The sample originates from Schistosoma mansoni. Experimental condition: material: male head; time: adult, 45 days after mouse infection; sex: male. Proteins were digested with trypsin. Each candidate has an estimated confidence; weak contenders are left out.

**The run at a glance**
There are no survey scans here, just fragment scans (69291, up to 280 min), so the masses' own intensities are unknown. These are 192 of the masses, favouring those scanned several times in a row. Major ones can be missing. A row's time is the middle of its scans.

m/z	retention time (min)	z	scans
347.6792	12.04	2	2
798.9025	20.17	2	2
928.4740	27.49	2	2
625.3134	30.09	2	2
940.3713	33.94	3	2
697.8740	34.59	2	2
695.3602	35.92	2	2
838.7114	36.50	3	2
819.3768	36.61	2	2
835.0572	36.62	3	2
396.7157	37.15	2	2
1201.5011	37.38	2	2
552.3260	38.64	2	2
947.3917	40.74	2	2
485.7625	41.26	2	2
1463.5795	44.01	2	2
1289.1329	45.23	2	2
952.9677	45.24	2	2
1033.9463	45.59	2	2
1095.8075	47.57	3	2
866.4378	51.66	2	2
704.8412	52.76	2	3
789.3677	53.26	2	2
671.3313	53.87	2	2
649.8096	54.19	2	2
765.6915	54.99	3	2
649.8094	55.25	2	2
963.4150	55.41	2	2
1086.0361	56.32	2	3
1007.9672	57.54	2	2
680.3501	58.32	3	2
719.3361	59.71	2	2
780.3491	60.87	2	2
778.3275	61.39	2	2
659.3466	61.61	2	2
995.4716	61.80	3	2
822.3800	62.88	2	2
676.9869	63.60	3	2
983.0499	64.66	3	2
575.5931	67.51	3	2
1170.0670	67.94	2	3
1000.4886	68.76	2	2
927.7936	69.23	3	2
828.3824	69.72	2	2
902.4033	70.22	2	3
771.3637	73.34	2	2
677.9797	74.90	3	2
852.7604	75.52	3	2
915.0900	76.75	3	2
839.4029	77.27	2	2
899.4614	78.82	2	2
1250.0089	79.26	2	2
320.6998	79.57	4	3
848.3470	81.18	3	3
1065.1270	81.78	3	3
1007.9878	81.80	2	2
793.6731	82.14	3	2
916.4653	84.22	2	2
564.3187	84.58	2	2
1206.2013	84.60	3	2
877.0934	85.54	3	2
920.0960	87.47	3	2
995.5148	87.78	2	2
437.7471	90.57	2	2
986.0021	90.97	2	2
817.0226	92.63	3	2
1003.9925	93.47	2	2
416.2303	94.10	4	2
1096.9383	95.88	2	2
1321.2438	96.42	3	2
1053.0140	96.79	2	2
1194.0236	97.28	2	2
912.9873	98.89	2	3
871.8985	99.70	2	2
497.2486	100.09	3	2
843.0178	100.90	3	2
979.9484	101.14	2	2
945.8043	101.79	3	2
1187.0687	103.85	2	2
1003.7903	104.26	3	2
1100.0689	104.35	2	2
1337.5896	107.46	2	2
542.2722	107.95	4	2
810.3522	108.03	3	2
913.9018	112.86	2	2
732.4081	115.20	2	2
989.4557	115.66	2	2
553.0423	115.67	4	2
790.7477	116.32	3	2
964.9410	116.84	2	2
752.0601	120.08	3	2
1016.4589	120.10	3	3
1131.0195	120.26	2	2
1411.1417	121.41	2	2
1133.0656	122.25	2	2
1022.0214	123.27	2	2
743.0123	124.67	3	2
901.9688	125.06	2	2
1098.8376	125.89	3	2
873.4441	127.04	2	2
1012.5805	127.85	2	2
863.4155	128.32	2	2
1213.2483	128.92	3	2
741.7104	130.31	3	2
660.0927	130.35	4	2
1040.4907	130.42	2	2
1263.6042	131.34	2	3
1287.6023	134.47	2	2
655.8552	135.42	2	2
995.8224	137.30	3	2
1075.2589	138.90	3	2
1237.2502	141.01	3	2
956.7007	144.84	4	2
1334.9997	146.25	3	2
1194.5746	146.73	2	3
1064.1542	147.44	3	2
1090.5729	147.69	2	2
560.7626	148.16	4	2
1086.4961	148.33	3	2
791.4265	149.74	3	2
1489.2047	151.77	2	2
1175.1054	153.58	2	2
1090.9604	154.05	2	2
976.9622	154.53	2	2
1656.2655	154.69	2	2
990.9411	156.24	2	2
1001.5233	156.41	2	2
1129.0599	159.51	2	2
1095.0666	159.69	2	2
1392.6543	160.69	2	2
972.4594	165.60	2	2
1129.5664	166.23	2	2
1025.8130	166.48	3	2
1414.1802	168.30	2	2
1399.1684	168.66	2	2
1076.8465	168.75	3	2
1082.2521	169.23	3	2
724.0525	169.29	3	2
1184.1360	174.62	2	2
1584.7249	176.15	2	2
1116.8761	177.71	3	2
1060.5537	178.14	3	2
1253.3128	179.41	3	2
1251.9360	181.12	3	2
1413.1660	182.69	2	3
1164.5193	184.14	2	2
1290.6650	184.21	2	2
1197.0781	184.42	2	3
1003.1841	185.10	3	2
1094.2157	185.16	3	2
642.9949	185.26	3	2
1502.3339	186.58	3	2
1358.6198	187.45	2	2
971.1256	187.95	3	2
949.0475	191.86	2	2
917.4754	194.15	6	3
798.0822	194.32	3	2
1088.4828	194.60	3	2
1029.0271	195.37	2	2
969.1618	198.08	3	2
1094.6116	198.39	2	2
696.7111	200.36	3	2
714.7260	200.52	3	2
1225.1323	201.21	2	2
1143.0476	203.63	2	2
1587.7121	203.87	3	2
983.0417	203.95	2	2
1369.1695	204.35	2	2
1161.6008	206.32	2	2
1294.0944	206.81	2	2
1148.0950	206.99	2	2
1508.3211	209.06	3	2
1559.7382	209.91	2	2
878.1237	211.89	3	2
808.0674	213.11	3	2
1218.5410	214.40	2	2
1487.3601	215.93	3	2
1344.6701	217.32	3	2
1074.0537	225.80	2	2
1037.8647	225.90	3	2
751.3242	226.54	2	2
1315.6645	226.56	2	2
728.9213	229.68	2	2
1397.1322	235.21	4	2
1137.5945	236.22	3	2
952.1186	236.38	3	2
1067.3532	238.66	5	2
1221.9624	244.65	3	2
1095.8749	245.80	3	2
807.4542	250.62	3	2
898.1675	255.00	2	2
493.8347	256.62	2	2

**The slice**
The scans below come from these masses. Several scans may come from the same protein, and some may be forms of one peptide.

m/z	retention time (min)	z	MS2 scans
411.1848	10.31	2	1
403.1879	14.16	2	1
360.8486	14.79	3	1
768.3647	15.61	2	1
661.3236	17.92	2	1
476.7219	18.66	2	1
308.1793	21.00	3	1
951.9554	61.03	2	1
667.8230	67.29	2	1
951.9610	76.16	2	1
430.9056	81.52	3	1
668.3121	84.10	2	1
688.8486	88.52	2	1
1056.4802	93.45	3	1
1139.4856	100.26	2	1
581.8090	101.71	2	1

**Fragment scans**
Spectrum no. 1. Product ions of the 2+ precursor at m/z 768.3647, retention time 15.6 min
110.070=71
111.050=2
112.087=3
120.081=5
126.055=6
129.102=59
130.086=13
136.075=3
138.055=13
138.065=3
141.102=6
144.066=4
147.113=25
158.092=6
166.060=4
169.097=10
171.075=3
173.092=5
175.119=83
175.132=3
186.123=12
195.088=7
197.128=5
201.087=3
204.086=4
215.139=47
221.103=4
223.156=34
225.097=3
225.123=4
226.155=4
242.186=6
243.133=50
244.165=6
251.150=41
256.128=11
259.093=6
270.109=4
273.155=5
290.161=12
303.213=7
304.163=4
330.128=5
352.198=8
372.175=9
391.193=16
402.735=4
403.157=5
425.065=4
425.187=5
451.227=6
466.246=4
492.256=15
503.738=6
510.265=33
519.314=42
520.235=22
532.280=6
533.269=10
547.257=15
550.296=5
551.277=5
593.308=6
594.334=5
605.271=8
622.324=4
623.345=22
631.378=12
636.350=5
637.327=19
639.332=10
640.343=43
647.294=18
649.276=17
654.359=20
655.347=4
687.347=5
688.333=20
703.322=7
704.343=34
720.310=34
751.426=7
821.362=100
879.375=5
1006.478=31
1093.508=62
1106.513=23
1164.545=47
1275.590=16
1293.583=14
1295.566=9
Top candidate: LEEASK[Carbamidomethyl]TAEESER
P(correct): 90%
From: Tropomyosin-1 (P42637)
Fragment assignments: 112.087 [imm R-NH3], 158.092 [y1-NH3], 173.092 [internal-TA], 175.119 [y1], 201.087 [internal-EA], 215.139 [a2], 225.123 [b2-H2O], 243.133 [b2], 259.093 [internal-EE], 273.155 [internal-SK[Carbamidomethyl]], 304.163 [y2], 330.128 [internal-EEA], 372.175 [b3], 391.193 [y3], 503.738 [y8(2+)], 520.235 [y4], 547.257 [y9(2+)], 647.294 [y11(2+)], 649.276 [y5], 720.310 [y6], 821.362 [y7], 1006.478 [y8], 1093.508 [y9], 1164.545 [y10], 1275.590 [y11-H2O], 1293.583 [y11]

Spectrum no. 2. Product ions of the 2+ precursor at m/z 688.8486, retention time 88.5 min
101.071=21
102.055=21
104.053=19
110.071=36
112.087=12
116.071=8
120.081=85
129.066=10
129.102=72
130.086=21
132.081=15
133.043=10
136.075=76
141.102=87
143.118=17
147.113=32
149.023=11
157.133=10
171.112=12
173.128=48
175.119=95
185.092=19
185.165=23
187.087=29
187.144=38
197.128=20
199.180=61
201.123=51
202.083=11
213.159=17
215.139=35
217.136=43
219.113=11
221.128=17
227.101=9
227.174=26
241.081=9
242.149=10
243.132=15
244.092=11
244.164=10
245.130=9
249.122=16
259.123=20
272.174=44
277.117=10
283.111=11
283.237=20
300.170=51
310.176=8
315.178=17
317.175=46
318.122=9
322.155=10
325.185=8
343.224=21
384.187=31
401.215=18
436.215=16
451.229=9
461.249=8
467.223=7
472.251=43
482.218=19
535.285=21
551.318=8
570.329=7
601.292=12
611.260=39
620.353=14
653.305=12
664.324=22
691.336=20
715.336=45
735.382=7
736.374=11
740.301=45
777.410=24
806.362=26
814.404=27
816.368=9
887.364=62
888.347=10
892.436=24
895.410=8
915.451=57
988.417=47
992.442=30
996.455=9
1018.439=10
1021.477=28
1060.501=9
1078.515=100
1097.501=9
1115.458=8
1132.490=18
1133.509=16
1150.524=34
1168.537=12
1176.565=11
Top candidate: LLEEDLEVSSSR
P(correct): 99%
From: Tropomyosin-1 (P42637)
Fragment assignments: 102.055 [imm E], 112.087 [imm R-NH3], 175.119 [y1], 199.180 [a2], 227.174 [b2], 436.215 [y4], 535.285 [y5], 664.324 [y6], 777.410 [y7], 892.436 [y8], 1021.477 [y9], 1150.524 [y10]

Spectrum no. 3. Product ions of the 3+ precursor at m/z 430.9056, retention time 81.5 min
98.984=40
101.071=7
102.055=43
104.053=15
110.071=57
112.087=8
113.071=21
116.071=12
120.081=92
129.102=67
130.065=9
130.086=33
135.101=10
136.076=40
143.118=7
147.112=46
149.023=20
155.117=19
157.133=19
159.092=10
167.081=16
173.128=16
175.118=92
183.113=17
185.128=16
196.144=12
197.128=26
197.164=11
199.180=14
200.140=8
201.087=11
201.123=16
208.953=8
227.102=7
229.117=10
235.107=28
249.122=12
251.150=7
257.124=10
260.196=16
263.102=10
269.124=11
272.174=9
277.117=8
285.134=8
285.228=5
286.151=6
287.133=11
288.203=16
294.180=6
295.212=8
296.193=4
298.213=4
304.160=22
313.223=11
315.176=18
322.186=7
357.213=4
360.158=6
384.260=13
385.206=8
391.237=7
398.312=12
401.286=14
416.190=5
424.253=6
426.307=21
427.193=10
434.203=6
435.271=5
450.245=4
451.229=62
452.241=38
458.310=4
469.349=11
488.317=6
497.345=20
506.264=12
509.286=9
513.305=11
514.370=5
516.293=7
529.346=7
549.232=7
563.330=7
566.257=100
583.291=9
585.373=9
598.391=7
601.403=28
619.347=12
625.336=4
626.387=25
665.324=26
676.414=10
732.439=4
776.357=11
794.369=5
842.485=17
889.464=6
Top candidate: KLAIAEVDFER
P(correct): 99%
From: Tropomyosin-1 (P42637)
Fragment assignments: 102.055 [imm E], 112.087 [imm R-NH3], 120.081 [imm F], 175.118 [y1], 285.228 [a3], 286.151 [y2-H2O], 287.133 [y2-NH3], 295.212 [b3-H2O], 296.193 [b3-NH3], 298.213 [internal-LAI], 304.160 [y2], 313.223 [b3], 385.206 [internal-AIAE], 398.312 [a4], 426.307 [b4], 434.203 [y3-NH3], 451.229 [y3], 469.349 [a5], 497.345 [b5], 549.232 [y4-NH3], 566.257 [y4], 598.391 [a6], 626.387 [b6], 665.324 [y5], 776.357 [y6-H2O], 794.369 [y6]

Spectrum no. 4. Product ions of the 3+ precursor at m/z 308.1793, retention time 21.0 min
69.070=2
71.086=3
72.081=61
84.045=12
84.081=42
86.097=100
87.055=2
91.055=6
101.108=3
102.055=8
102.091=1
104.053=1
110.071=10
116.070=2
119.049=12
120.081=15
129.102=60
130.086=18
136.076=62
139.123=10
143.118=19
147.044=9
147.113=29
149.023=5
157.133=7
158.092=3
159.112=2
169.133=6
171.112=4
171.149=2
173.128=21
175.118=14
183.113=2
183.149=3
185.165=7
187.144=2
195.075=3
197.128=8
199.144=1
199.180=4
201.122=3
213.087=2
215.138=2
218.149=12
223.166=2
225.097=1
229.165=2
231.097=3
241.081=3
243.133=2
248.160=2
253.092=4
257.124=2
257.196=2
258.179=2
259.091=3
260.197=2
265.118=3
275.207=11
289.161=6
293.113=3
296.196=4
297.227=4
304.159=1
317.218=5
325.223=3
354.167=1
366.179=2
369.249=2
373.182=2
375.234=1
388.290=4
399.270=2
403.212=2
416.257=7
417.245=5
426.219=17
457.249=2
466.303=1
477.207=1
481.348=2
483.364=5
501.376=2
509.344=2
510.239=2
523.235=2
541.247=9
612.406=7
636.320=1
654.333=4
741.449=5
Top candidate: YEELIKK
P(correct): 50%
Close rivals: YEELLKK, probability 50%
I/L variants: identical fragment masses.
From: Tropomyosin-1 (P42637)
Fragment assignments, taking the likeliest candidate: 84.045 [imm E-H2O], 84.081 [imm K-NH3], 86.097 [imm L/I], 101.108 [imm K], 102.055 [imm E], 129.102 [y1-H2O], 130.086 [y1-NH3], 136.076 [imm Y], 147.113 [y1], 257.196 [y2-H2O], 258.179 [y2-NH3], 265.118 [a2], 275.207 [y2], 293.113 [b2], 388.290 [y3], 483.364 [y4-H2O], 501.376 [y4], 612.406 [y5-H2O], 741.449 [y6-H2O]

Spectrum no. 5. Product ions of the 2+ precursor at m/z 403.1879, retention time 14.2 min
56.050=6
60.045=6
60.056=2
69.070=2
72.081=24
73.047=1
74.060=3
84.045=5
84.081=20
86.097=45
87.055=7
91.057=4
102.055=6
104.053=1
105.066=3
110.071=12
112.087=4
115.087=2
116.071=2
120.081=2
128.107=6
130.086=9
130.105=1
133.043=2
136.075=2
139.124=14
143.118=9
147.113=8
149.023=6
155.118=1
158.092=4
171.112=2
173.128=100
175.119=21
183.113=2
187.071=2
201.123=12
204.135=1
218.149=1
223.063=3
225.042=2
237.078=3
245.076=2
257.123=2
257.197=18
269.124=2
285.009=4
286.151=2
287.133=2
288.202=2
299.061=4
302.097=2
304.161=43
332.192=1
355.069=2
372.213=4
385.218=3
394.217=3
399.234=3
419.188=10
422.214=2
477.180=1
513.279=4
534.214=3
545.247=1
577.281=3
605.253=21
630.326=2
Top candidate: SIADDER
P(correct): 99%
From: Tropomyosin-1 (P42637)
Fragment assignments: 60.045 [a1], 84.045 [imm E-H2O], 86.097 [imm L/I], 102.055 [imm E], 112.087 [imm R-NH3], 158.092 [y1-NH3], 173.128 [a2], 175.119 [y1], 183.113 [b2-H2O], 187.071 [internal-AD], 201.123 [b2], 245.076 [internal-DE], 286.151 [y2-H2O], 287.133 [y2-NH3], 302.097 [internal-ADD], 304.161 [y2], 419.188 [y3], 534.214 [y4], 605.253 [y5]

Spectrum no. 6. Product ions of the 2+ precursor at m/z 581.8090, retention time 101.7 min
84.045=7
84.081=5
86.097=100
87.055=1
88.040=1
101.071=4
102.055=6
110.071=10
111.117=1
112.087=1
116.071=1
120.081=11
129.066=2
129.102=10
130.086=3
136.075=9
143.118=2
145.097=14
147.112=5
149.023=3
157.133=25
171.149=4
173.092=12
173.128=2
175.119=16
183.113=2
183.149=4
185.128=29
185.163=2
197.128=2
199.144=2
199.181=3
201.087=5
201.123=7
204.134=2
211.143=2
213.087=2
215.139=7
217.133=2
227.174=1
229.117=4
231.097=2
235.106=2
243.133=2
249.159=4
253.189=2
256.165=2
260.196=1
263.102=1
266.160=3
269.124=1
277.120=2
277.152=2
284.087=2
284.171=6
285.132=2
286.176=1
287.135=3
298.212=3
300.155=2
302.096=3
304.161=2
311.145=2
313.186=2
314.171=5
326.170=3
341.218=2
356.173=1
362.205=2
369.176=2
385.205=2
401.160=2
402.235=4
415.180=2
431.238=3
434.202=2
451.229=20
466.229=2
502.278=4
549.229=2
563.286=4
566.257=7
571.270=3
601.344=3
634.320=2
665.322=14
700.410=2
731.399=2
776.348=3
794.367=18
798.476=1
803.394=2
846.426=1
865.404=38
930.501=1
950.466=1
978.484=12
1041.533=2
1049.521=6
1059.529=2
Against scan 3, the neutral mass is about 128.09 Da lighter. Shared peaks include scan 3's y1, y2, y3, y4, y5 and y6. Shifted by that mass: that scan's b3 to 185.128 (b2 here), b4 to 298.212 (b3 here).
Top candidate: LAIAEVDFER
P(correct): 99%
From: Tropomyosin-1 (P42637)
Fragment assignments: 84.045 [imm E-H2O], 86.097 [imm L/I], 88.040 [imm D], 102.055 [imm E], 112.087 [imm R-NH3], 120.081 [imm F], 157.133 [a2], 175.119 [y1], 185.128 [b2], 201.087 [internal-AE], 201.123 [internal-EV-CO], 229.117 [internal-EV], 235.106 [internal-DF-CO], 256.165 [internal-AIA], 263.102 [internal-DF], 287.135 [y2-NH3], 298.212 [b3], 300.155 [internal-AEV], 304.161 [y2], 314.171 [internal-IAE], 385.205 [internal-AIAE], 415.180 [internal-AEVD], 434.202 [y3-NH3], 451.229 [y3], 549.229 [y4-NH3], 566.257 [y4], 665.322 [y5], 794.367 [y6], 865.404 [y7], 978.484 [y8], 1049.521 [y9]
Probably co-isolated: TAVEGDIETEVVAFHK, 3+, precursor 582.29. Ions: 147.112 [y1], 173.092 [b2], 284.171 [y2], 431.238 [y3], 502.278 [y4], 601.344 [y5], 700.410 [y6], 930.501 [y8]

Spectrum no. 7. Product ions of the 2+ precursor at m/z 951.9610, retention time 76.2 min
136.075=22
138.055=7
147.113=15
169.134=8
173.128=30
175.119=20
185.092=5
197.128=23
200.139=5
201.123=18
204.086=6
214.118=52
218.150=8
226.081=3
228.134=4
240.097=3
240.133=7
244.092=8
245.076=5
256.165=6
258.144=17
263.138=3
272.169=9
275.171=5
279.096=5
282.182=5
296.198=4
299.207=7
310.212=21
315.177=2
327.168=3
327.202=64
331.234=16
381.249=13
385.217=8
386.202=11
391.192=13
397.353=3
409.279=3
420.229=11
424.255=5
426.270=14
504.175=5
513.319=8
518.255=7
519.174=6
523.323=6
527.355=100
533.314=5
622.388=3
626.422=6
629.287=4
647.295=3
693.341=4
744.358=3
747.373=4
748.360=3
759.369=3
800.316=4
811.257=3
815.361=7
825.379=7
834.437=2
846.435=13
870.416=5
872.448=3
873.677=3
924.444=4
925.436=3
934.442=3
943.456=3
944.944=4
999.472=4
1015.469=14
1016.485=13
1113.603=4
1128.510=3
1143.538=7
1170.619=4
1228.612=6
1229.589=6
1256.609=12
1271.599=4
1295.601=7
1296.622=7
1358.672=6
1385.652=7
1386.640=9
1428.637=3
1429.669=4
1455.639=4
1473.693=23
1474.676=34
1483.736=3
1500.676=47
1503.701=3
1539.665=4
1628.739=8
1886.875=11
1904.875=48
Top candidate: SIADDERLN[Deamidated]QLEDQQK
P(correct): 95%
From: Tropomyosin-1 (P42637)
Fragment assignments: 147.113 [y1], 173.128 [a2], 201.123 [b2], 258.144 [y2-NH3], 275.171 [y2], 385.217 [y3-H2O], 386.202 [y3-NH3], 518.255 [y4], 629.287 [y5-H2O], 647.295 [y5], 1015.469 [b9], 1228.612 [a11], 1256.609 [b11], 1385.652 [b12], 1500.676 [b13], 1628.739 [b14]

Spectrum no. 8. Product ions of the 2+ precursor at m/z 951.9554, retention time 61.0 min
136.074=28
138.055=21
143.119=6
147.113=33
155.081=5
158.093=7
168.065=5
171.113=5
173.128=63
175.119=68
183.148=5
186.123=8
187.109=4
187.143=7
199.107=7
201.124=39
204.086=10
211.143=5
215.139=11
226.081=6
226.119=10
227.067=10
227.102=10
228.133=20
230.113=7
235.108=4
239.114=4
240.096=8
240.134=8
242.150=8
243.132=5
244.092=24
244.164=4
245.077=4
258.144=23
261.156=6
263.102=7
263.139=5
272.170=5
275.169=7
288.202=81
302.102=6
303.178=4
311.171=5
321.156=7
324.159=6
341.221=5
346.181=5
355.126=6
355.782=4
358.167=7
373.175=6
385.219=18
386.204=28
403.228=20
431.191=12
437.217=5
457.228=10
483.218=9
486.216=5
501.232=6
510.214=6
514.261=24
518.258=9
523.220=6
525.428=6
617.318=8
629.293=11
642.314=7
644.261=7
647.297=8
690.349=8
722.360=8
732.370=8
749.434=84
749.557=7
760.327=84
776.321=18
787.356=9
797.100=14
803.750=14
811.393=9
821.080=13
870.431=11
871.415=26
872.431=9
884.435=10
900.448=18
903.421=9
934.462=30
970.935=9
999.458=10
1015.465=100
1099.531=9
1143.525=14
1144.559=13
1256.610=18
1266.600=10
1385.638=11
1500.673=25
Same precursor as scan 7, but 15 min earlier. Shared peaks include that scan's b9, b11, b12, b13, y1, y2, y4 and y5.
Top candidate: SIADDERLN[Deamidated]QLEDQQK
P(correct): 99%
From: Tropomyosin-1 (P42637)
Fragment assignments: 147.113 [y1], 173.128 [a2], 201.124 [b2], 244.164 [a3], 258.144 [y2-NH3], 275.169 [y2], 385.219 [y3-H2O], 386.204 [y3-NH3], 403.228 [y3], 486.216 [internal-N[Deamidated]QLE], 501.232 [y4-NH3], 514.261 [internal-DERL], 518.258 [y4], 629.293 [y5-H2O], 647.297 [y5], 787.356 [b7], 870.431 [y7-H2O], 871.415 [y7-NH3], 900.448 [b8], 1015.465 [b9], 1099.531 [y9-NH3], 1143.525 [b10], 1256.610 [b11], 1385.638 [b12], 1500.673 [b13]

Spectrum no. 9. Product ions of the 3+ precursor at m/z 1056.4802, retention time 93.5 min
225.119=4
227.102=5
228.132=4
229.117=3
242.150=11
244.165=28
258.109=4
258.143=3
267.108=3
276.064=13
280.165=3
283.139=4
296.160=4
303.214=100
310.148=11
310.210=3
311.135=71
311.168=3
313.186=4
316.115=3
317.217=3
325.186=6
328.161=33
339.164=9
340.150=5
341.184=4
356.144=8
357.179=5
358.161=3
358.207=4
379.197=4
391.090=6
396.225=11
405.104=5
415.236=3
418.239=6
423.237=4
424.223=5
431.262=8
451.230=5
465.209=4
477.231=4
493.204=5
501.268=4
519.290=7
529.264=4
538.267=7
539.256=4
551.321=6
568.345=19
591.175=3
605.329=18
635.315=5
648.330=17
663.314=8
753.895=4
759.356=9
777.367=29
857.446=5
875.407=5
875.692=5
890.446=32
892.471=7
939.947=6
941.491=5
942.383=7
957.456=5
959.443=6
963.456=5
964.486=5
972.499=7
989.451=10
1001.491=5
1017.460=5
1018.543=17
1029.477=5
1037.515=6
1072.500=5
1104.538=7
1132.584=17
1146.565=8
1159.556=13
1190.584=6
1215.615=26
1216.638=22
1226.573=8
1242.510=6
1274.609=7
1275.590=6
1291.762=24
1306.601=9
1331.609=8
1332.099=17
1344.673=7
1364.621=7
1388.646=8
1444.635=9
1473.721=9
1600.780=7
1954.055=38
Top candidate: QAQIDC[Carbamidomethyl]DEAQETLQEQM[Oxidation]NKLEETDKR at M+1
P(correct): 55%
Close rivals: QAQIDC[Carbamidomethyl]DEAQ[Deamidated]ETLQEQM[Oxidation]NKLEETDKR, probability 20%; QAQIDC[Carbamidomethyl]DEAQETLQ[Deamidated]EQM[Oxidation]NKLEETDKR, probability 5%
From: Tropomyosin-1 (P42637), if the peptide is right
Fragment assignments, taking the likeliest candidate: 303.214 [y2], 310.148 [b3-H2O], 311.135 [b3-NH3], 313.186 [internal-AQI], 328.161 [b3], 391.090 [internal-DC[Carbamidomethyl]D], 405.104 [internal-C[Carbamidomethyl]DE], 418.239 [y3], 423.237 [b4-H2O], 424.223 [b4-NH3], 501.268 [y4-H2O], 519.290 [y4], 538.267 [b5-H2O], 539.256 [b5-NH3], 648.330 [y5], 759.356 [y6-H2O], 777.367 [y6], 890.446 [y7], 939.947 [y15(2+)], 1018.543 [y8], 1132.584 [y9], 1159.556 [y19-H2O(2+)], 1600.780 [y13-CH4SO]

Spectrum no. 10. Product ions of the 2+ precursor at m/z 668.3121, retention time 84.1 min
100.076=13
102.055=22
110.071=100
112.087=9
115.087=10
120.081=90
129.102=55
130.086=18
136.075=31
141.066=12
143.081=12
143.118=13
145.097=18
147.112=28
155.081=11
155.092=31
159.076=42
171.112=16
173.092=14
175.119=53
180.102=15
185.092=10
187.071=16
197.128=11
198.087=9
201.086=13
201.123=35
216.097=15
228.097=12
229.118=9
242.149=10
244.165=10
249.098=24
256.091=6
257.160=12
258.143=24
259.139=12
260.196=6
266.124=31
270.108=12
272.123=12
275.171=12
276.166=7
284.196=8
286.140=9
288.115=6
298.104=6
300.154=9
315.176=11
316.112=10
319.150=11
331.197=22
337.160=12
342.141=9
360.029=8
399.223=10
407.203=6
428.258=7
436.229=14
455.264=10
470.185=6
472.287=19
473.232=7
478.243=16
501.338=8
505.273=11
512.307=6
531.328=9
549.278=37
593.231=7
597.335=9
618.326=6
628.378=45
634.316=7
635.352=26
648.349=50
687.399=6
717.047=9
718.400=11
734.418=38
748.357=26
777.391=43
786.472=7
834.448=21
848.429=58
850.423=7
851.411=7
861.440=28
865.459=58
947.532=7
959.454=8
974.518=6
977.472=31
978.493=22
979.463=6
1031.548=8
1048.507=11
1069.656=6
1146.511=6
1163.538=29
Top candidate: ATN[Deamidated]AEAEVAAMTR
P(correct): 99%
From: Tropomyosin-1 (P42637)
Fragment assignments: 102.055 [imm E], 112.087 [imm R-NH3], 145.097 [a2], 155.081 [b2-H2O], 173.092 [b2], 175.119 [y1], 242.149 [internal-VAA], 259.139 [y2-NH3], 270.108 [b3-H2O], 272.123 [internal-AEA], 276.166 [y2], 288.115 [b3], 298.104 [internal-N[Deamidated]AE-H2O], 300.154 [internal-AEV], 316.112 [internal-N[Deamidated]AE], 407.203 [y3], 470.185 [b5-H2O], 478.243 [y4], 549.278 [y5], 648.349 [y6], 777.391 [y7], 848.429 [y8], 959.454 [y9-H2O], 977.472 [y9], 1048.507 [y10], 1146.511 [y11-NH3], 1163.538 [y11]

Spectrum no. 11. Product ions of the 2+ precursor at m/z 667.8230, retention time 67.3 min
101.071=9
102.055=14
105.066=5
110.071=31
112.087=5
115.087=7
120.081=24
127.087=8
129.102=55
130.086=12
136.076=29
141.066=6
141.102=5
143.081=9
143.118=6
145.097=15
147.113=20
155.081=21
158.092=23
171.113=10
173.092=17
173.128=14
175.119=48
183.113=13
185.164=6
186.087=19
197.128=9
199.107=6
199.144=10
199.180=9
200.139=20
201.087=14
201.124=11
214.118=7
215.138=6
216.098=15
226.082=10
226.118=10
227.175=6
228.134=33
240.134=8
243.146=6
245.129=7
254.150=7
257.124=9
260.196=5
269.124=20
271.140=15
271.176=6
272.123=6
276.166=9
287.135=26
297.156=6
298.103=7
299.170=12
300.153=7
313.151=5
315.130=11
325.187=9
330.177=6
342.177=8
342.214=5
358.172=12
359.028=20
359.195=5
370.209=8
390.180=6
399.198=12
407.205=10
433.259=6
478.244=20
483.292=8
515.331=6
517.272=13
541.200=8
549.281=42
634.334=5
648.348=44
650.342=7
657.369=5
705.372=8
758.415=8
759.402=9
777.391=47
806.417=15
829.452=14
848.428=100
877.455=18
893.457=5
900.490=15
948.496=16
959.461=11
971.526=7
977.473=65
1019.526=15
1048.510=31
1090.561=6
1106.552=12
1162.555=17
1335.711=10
Compared with scan 10, this peptide measures about 0.98 Da lighter. The peaks in common include that scan's y3, y4, y5, y6, y7, y8, y9 and y10. Moved by the same mass: scan 10's b3 to 287.135, y11 to 1162.555.
Top candidate: ATNAEAEVAAMTR
P(correct): 99%
From: Tropomyosin-1 (P42637)
Fragment assignments: 102.055 [imm E], 112.087 [imm R-NH3], 145.097 [a2], 155.081 [b2-H2O], 158.092 [y1-NH3], 173.092 [b2], 175.119 [y1], 269.124 [b3-H2O], 272.123 [internal-AEA], 276.166 [y2], 287.135 [b3], 300.153 [internal-AEV], 315.130 [internal-NAE], 330.177 [a4], 358.172 [b4], 390.180 [y3-NH3], 407.205 [y3], 478.244 [y4], 549.281 [y5], 648.348 [y6], 777.391 [y7], 848.428 [y8], 959.461 [y9-H2O], 977.473 [y9], 1048.510 [y10], 1162.555 [y11]

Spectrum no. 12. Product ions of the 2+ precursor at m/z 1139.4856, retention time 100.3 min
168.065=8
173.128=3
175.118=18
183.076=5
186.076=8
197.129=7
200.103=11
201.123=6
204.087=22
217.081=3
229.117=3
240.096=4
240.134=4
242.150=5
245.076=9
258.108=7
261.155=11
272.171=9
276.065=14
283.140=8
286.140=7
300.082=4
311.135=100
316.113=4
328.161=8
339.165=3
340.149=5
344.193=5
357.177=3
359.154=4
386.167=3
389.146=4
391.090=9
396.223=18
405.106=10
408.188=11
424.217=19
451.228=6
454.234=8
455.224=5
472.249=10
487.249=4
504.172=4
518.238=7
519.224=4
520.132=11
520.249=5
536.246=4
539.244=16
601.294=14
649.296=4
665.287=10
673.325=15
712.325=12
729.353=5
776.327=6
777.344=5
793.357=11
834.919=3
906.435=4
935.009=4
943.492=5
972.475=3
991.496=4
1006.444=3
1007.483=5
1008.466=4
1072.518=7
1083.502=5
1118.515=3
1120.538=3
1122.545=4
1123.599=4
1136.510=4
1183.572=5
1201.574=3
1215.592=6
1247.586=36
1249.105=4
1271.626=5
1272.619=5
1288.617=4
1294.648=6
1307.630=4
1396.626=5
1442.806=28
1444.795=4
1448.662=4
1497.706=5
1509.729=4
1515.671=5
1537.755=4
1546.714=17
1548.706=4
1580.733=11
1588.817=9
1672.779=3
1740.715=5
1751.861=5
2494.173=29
Top candidate: [Gln->pyro-Glu]-QAQIDC[Carbamidomethyl]DEAQETLQEQM[Oxidation]NK
P(correct): 99%
From: Tropomyosin-1 (P42637)
Fragment assignments: 183.076 [b2], 261.155 [y2], 283.140 [a3], 311.135 [b3], 316.113 [internal-DEA], 344.193 [y3-CH4SO], 357.177 [internal-QID], 359.154 [internal-QET], 386.167 [internal-QEQ], 389.146 [internal-IDC[Carbamidomethyl]], 391.090 [internal-DC[Carbamidomethyl]D], 396.223 [a4], 405.106 [internal-C[Carbamidomethyl]DE], 408.188 [y3], 424.217 [b4], 472.249 [y4-CH4SO], 504.172 [internal-IDC[Carbamidomethyl]D], 518.238 [y4-H2O], 519.224 [y4-NH3], 520.132 [internal-DC[Carbamidomethyl]DE], 536.246 [y4], 539.244 [b5], 601.294 [y5-CH4SO], 665.287 [y5], 729.353 [y6-CH4SO], 776.327 [y6-NH3], 793.357 [y6], 906.435 [y7], 1007.483 [y8], 1072.518 [y9-CH4SO], 1118.515 [y9-H2O], 1136.510 [y9], 1271.626 [y11-CH4SO], 1272.619 [y11-CH4SO M+1]

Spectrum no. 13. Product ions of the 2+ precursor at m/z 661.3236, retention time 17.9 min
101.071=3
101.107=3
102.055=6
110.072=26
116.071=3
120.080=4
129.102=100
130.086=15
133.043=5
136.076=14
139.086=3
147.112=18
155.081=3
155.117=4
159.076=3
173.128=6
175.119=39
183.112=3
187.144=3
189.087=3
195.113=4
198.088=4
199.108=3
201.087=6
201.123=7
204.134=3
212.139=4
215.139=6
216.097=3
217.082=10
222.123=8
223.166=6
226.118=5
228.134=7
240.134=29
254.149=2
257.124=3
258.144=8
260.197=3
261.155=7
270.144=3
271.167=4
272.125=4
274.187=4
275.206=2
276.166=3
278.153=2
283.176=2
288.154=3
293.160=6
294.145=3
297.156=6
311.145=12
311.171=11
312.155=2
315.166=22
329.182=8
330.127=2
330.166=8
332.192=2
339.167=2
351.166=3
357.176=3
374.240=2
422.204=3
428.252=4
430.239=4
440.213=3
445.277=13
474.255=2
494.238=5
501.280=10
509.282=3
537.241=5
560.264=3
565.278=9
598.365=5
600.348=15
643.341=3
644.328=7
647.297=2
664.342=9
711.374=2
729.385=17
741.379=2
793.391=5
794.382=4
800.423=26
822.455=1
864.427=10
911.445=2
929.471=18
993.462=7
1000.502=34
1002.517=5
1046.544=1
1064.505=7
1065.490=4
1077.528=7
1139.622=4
Top candidate: EKAEAEVAAM[Oxidation]TR
P(correct): 99%
From: a variant or close relative of Tropomyosin-1 (P42637)
Fragment assignments: 101.107 [imm K], 102.055 [a1], 175.119 [y1], 240.134 [b2-H2O], 258.144 [b2], 272.125 [internal-AEA], 276.166 [y2], 311.171 [b3-H2O], 312.155 [b3-NH3], 329.182 [b3], 330.127 [internal-EAE], 430.239 [y4-CH4SO], 440.213 [b4-H2O], 494.238 [y4], 501.280 [y5-CH4SO], 565.278 [y5], 600.348 [y6-CH4SO], 664.342 [y6], 729.385 [y7-CH4SO], 793.391 [y7], 800.423 [y8-CH4SO], 864.427 [y8], 929.471 [y9-CH4SO], 993.462 [y9], 1000.502 [y10-CH4SO], 1064.505 [y10]

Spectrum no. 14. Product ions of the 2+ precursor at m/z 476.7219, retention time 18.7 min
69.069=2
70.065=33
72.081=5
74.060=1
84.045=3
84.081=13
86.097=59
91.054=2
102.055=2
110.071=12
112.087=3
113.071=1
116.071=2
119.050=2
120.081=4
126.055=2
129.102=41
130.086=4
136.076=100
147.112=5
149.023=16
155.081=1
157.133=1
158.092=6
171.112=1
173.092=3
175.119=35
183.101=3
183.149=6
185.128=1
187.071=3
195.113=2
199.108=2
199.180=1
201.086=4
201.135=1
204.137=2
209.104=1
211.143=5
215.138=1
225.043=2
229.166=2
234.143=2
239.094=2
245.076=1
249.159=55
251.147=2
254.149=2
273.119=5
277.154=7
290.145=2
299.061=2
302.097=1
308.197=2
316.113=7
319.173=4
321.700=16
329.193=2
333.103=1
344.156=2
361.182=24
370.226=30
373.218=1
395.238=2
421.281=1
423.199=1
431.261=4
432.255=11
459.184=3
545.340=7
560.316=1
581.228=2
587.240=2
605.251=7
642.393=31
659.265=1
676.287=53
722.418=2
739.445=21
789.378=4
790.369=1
Top candidate: YIAEDADR
P(correct): 99%
From: Tropomyosin-1 (P42637)
Fragment assignments: 84.045 [imm E-H2O], 86.097 [imm L/I], 102.055 [imm E], 112.087 [imm R-NH3], 136.076 [imm Y], 157.133 [internal-IA-CO], 158.092 [y1-NH3], 173.092 [internal-AE-CO], 175.119 [y1], 185.128 [internal-IA], 187.071 [internal-DA], 201.086 [internal-AE], 245.076 [internal-ED], 249.159 [a2], 273.119 [y2-NH3], 277.154 [b2], 290.145 [y2], 302.097 [internal-DAD], 316.113 [internal-AED], 344.156 [y3-NH3], 361.182 [y3], 459.184 [y4-NH3], 587.240 [y5-H2O], 605.251 [y5], 659.265 [y6-NH3], 676.287 [y6], 789.378 [y7]

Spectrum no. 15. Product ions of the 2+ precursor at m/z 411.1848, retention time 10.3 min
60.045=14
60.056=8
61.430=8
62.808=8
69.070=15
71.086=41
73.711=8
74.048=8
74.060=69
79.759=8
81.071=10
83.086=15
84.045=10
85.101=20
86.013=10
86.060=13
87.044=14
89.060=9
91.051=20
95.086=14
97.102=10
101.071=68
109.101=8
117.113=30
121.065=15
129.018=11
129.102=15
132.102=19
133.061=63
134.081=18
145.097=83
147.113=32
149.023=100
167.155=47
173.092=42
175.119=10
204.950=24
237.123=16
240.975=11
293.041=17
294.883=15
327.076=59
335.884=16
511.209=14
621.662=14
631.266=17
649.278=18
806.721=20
Top candidate: TAEESER
P(correct): 70%
From: Tropomyosin-1 (P42637), if the peptide is right
Fragment assignments: 60.045 [imm S], 74.060 [a1], 84.045 [imm E-H2O], 145.097 [a2], 173.092 [b2], 175.119 [y1], 631.266 [y5-H2O], 649.278 [y5]

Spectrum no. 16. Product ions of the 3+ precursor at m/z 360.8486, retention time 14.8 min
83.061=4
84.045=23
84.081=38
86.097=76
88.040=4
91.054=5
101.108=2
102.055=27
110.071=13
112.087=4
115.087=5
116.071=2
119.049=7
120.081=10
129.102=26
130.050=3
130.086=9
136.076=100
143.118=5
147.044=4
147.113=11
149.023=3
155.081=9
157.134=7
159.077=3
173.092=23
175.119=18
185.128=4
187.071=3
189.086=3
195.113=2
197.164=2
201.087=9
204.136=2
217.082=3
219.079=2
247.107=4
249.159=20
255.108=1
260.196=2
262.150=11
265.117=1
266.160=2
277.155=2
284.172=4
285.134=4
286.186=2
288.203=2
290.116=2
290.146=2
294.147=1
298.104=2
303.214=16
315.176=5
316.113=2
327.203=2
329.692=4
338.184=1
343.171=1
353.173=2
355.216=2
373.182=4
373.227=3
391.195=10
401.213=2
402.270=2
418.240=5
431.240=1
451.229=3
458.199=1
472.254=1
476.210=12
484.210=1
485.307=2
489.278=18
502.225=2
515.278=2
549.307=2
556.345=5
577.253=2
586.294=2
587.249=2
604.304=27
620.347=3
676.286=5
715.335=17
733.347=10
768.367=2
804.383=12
Relative to scan 14, this peptide measures about 128.09 Da heavier. Shared peaks include scan 14's b2. Shifted by that mass: that scan's y1 to 303.214 (y2 here), y2 to 418.240 (y3 here), y3 to 489.278 (y4 here), y5 to 733.347 (y6 here), y6 to 804.383 (y7 here).
Top candidate: YIAEDADRK
P(correct): 99%
From: Tropomyosin-1 (P42637)
Fragment assignments: 84.045 [imm E-H2O], 84.081 [imm K-NH3], 86.097 [imm L/I], 88.040 [imm D], 101.108 [imm K], 102.055 [imm E], 112.087 [imm R-NH3], 129.102 [y1-H2O], 130.086 [y1-NH3], 136.076 [imm Y], 147.113 [y1], 157.134 [internal-IA-CO], 159.077 [internal-DA-CO], 173.092 [internal-AE-CO], 185.128 [internal-IA], 187.071 [internal-DA], 201.087 [internal-AE], 249.159 [a2], 277.155 [b2], 286.186 [y2-NH3], 298.104 [internal-AED-H2O], 303.214 [y2], 316.113 [internal-AED], 343.171 [internal-ADR], 401.213 [y3-NH3], 418.240 [y3], 458.199 [internal-DADR], 472.254 [y4-NH3], 489.278 [y4], 586.294 [y5-H2O], 604.304 [y5], 715.335 [y6-H2O], 733.347 [y6], 804.383 [y7]

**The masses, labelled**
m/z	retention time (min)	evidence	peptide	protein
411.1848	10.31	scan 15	TAEESER (uncertain)	Tropomyosin-1 (P42637), if the peptide is right
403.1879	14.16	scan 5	SIADDER	Tropomyosin-1 (P42637)
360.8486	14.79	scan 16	YIAEDADRK	Tropomyosin-1 (P42637)
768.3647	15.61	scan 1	LEEASK[Carbamidomethyl]TAEESER	Tropomyosin-1 (P42637)
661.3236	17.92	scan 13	EKAEAEVAAM[Oxidation]TR	a variant or close relative of Tropomyosin-1 (P42637)
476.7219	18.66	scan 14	YIAEDADR	Tropomyosin-1 (P42637)
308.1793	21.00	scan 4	YEELIKK (I or L uncertain)	Tropomyosin-1 (P42637)
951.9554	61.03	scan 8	SIADDERLN[Deamidated]QLEDQQK	Tropomyosin-1 (P42637)
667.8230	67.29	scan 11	ATNAEAEVAAMTR	Tropomyosin-1 (P42637)
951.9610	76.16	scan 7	SIADDERLN[Deamidated]QLEDQQK	Tropomyosin-1 (P42637)
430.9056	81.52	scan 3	KLAIAEVDFER	Tropomyosin-1 (P42637)
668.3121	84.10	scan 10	ATN[Deamidated]AEAEVAAMTR	Tropomyosin-1 (P42637)
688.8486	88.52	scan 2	LLEEDLEVSSSR	Tropomyosin-1 (P42637)
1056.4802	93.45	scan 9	QAQIDC[Carbamidomethyl]DEAQETLQEQM[Oxidation]NKLEETDKR at M+1 (uncertain)	Tropomyosin-1 (P42637), if the peptide is right
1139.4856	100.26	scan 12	[Gln->pyro-Glu]-QAQIDC[Carbamidomethyl]DEAQETLQEQM[Oxidation]NK	Tropomyosin-1 (P42637)
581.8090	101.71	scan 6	LAIAEVDFER	Tropomyosin-1 (P42637)

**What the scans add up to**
- Scans 1, 2, 3, 4, 5, 6, 7, 8, 10, 11, 12, 13, 14 and 16: 12 peptides of Tropomyosin-1 (P42637) or of its close relatives. Scans 9 and 15 may belong here too.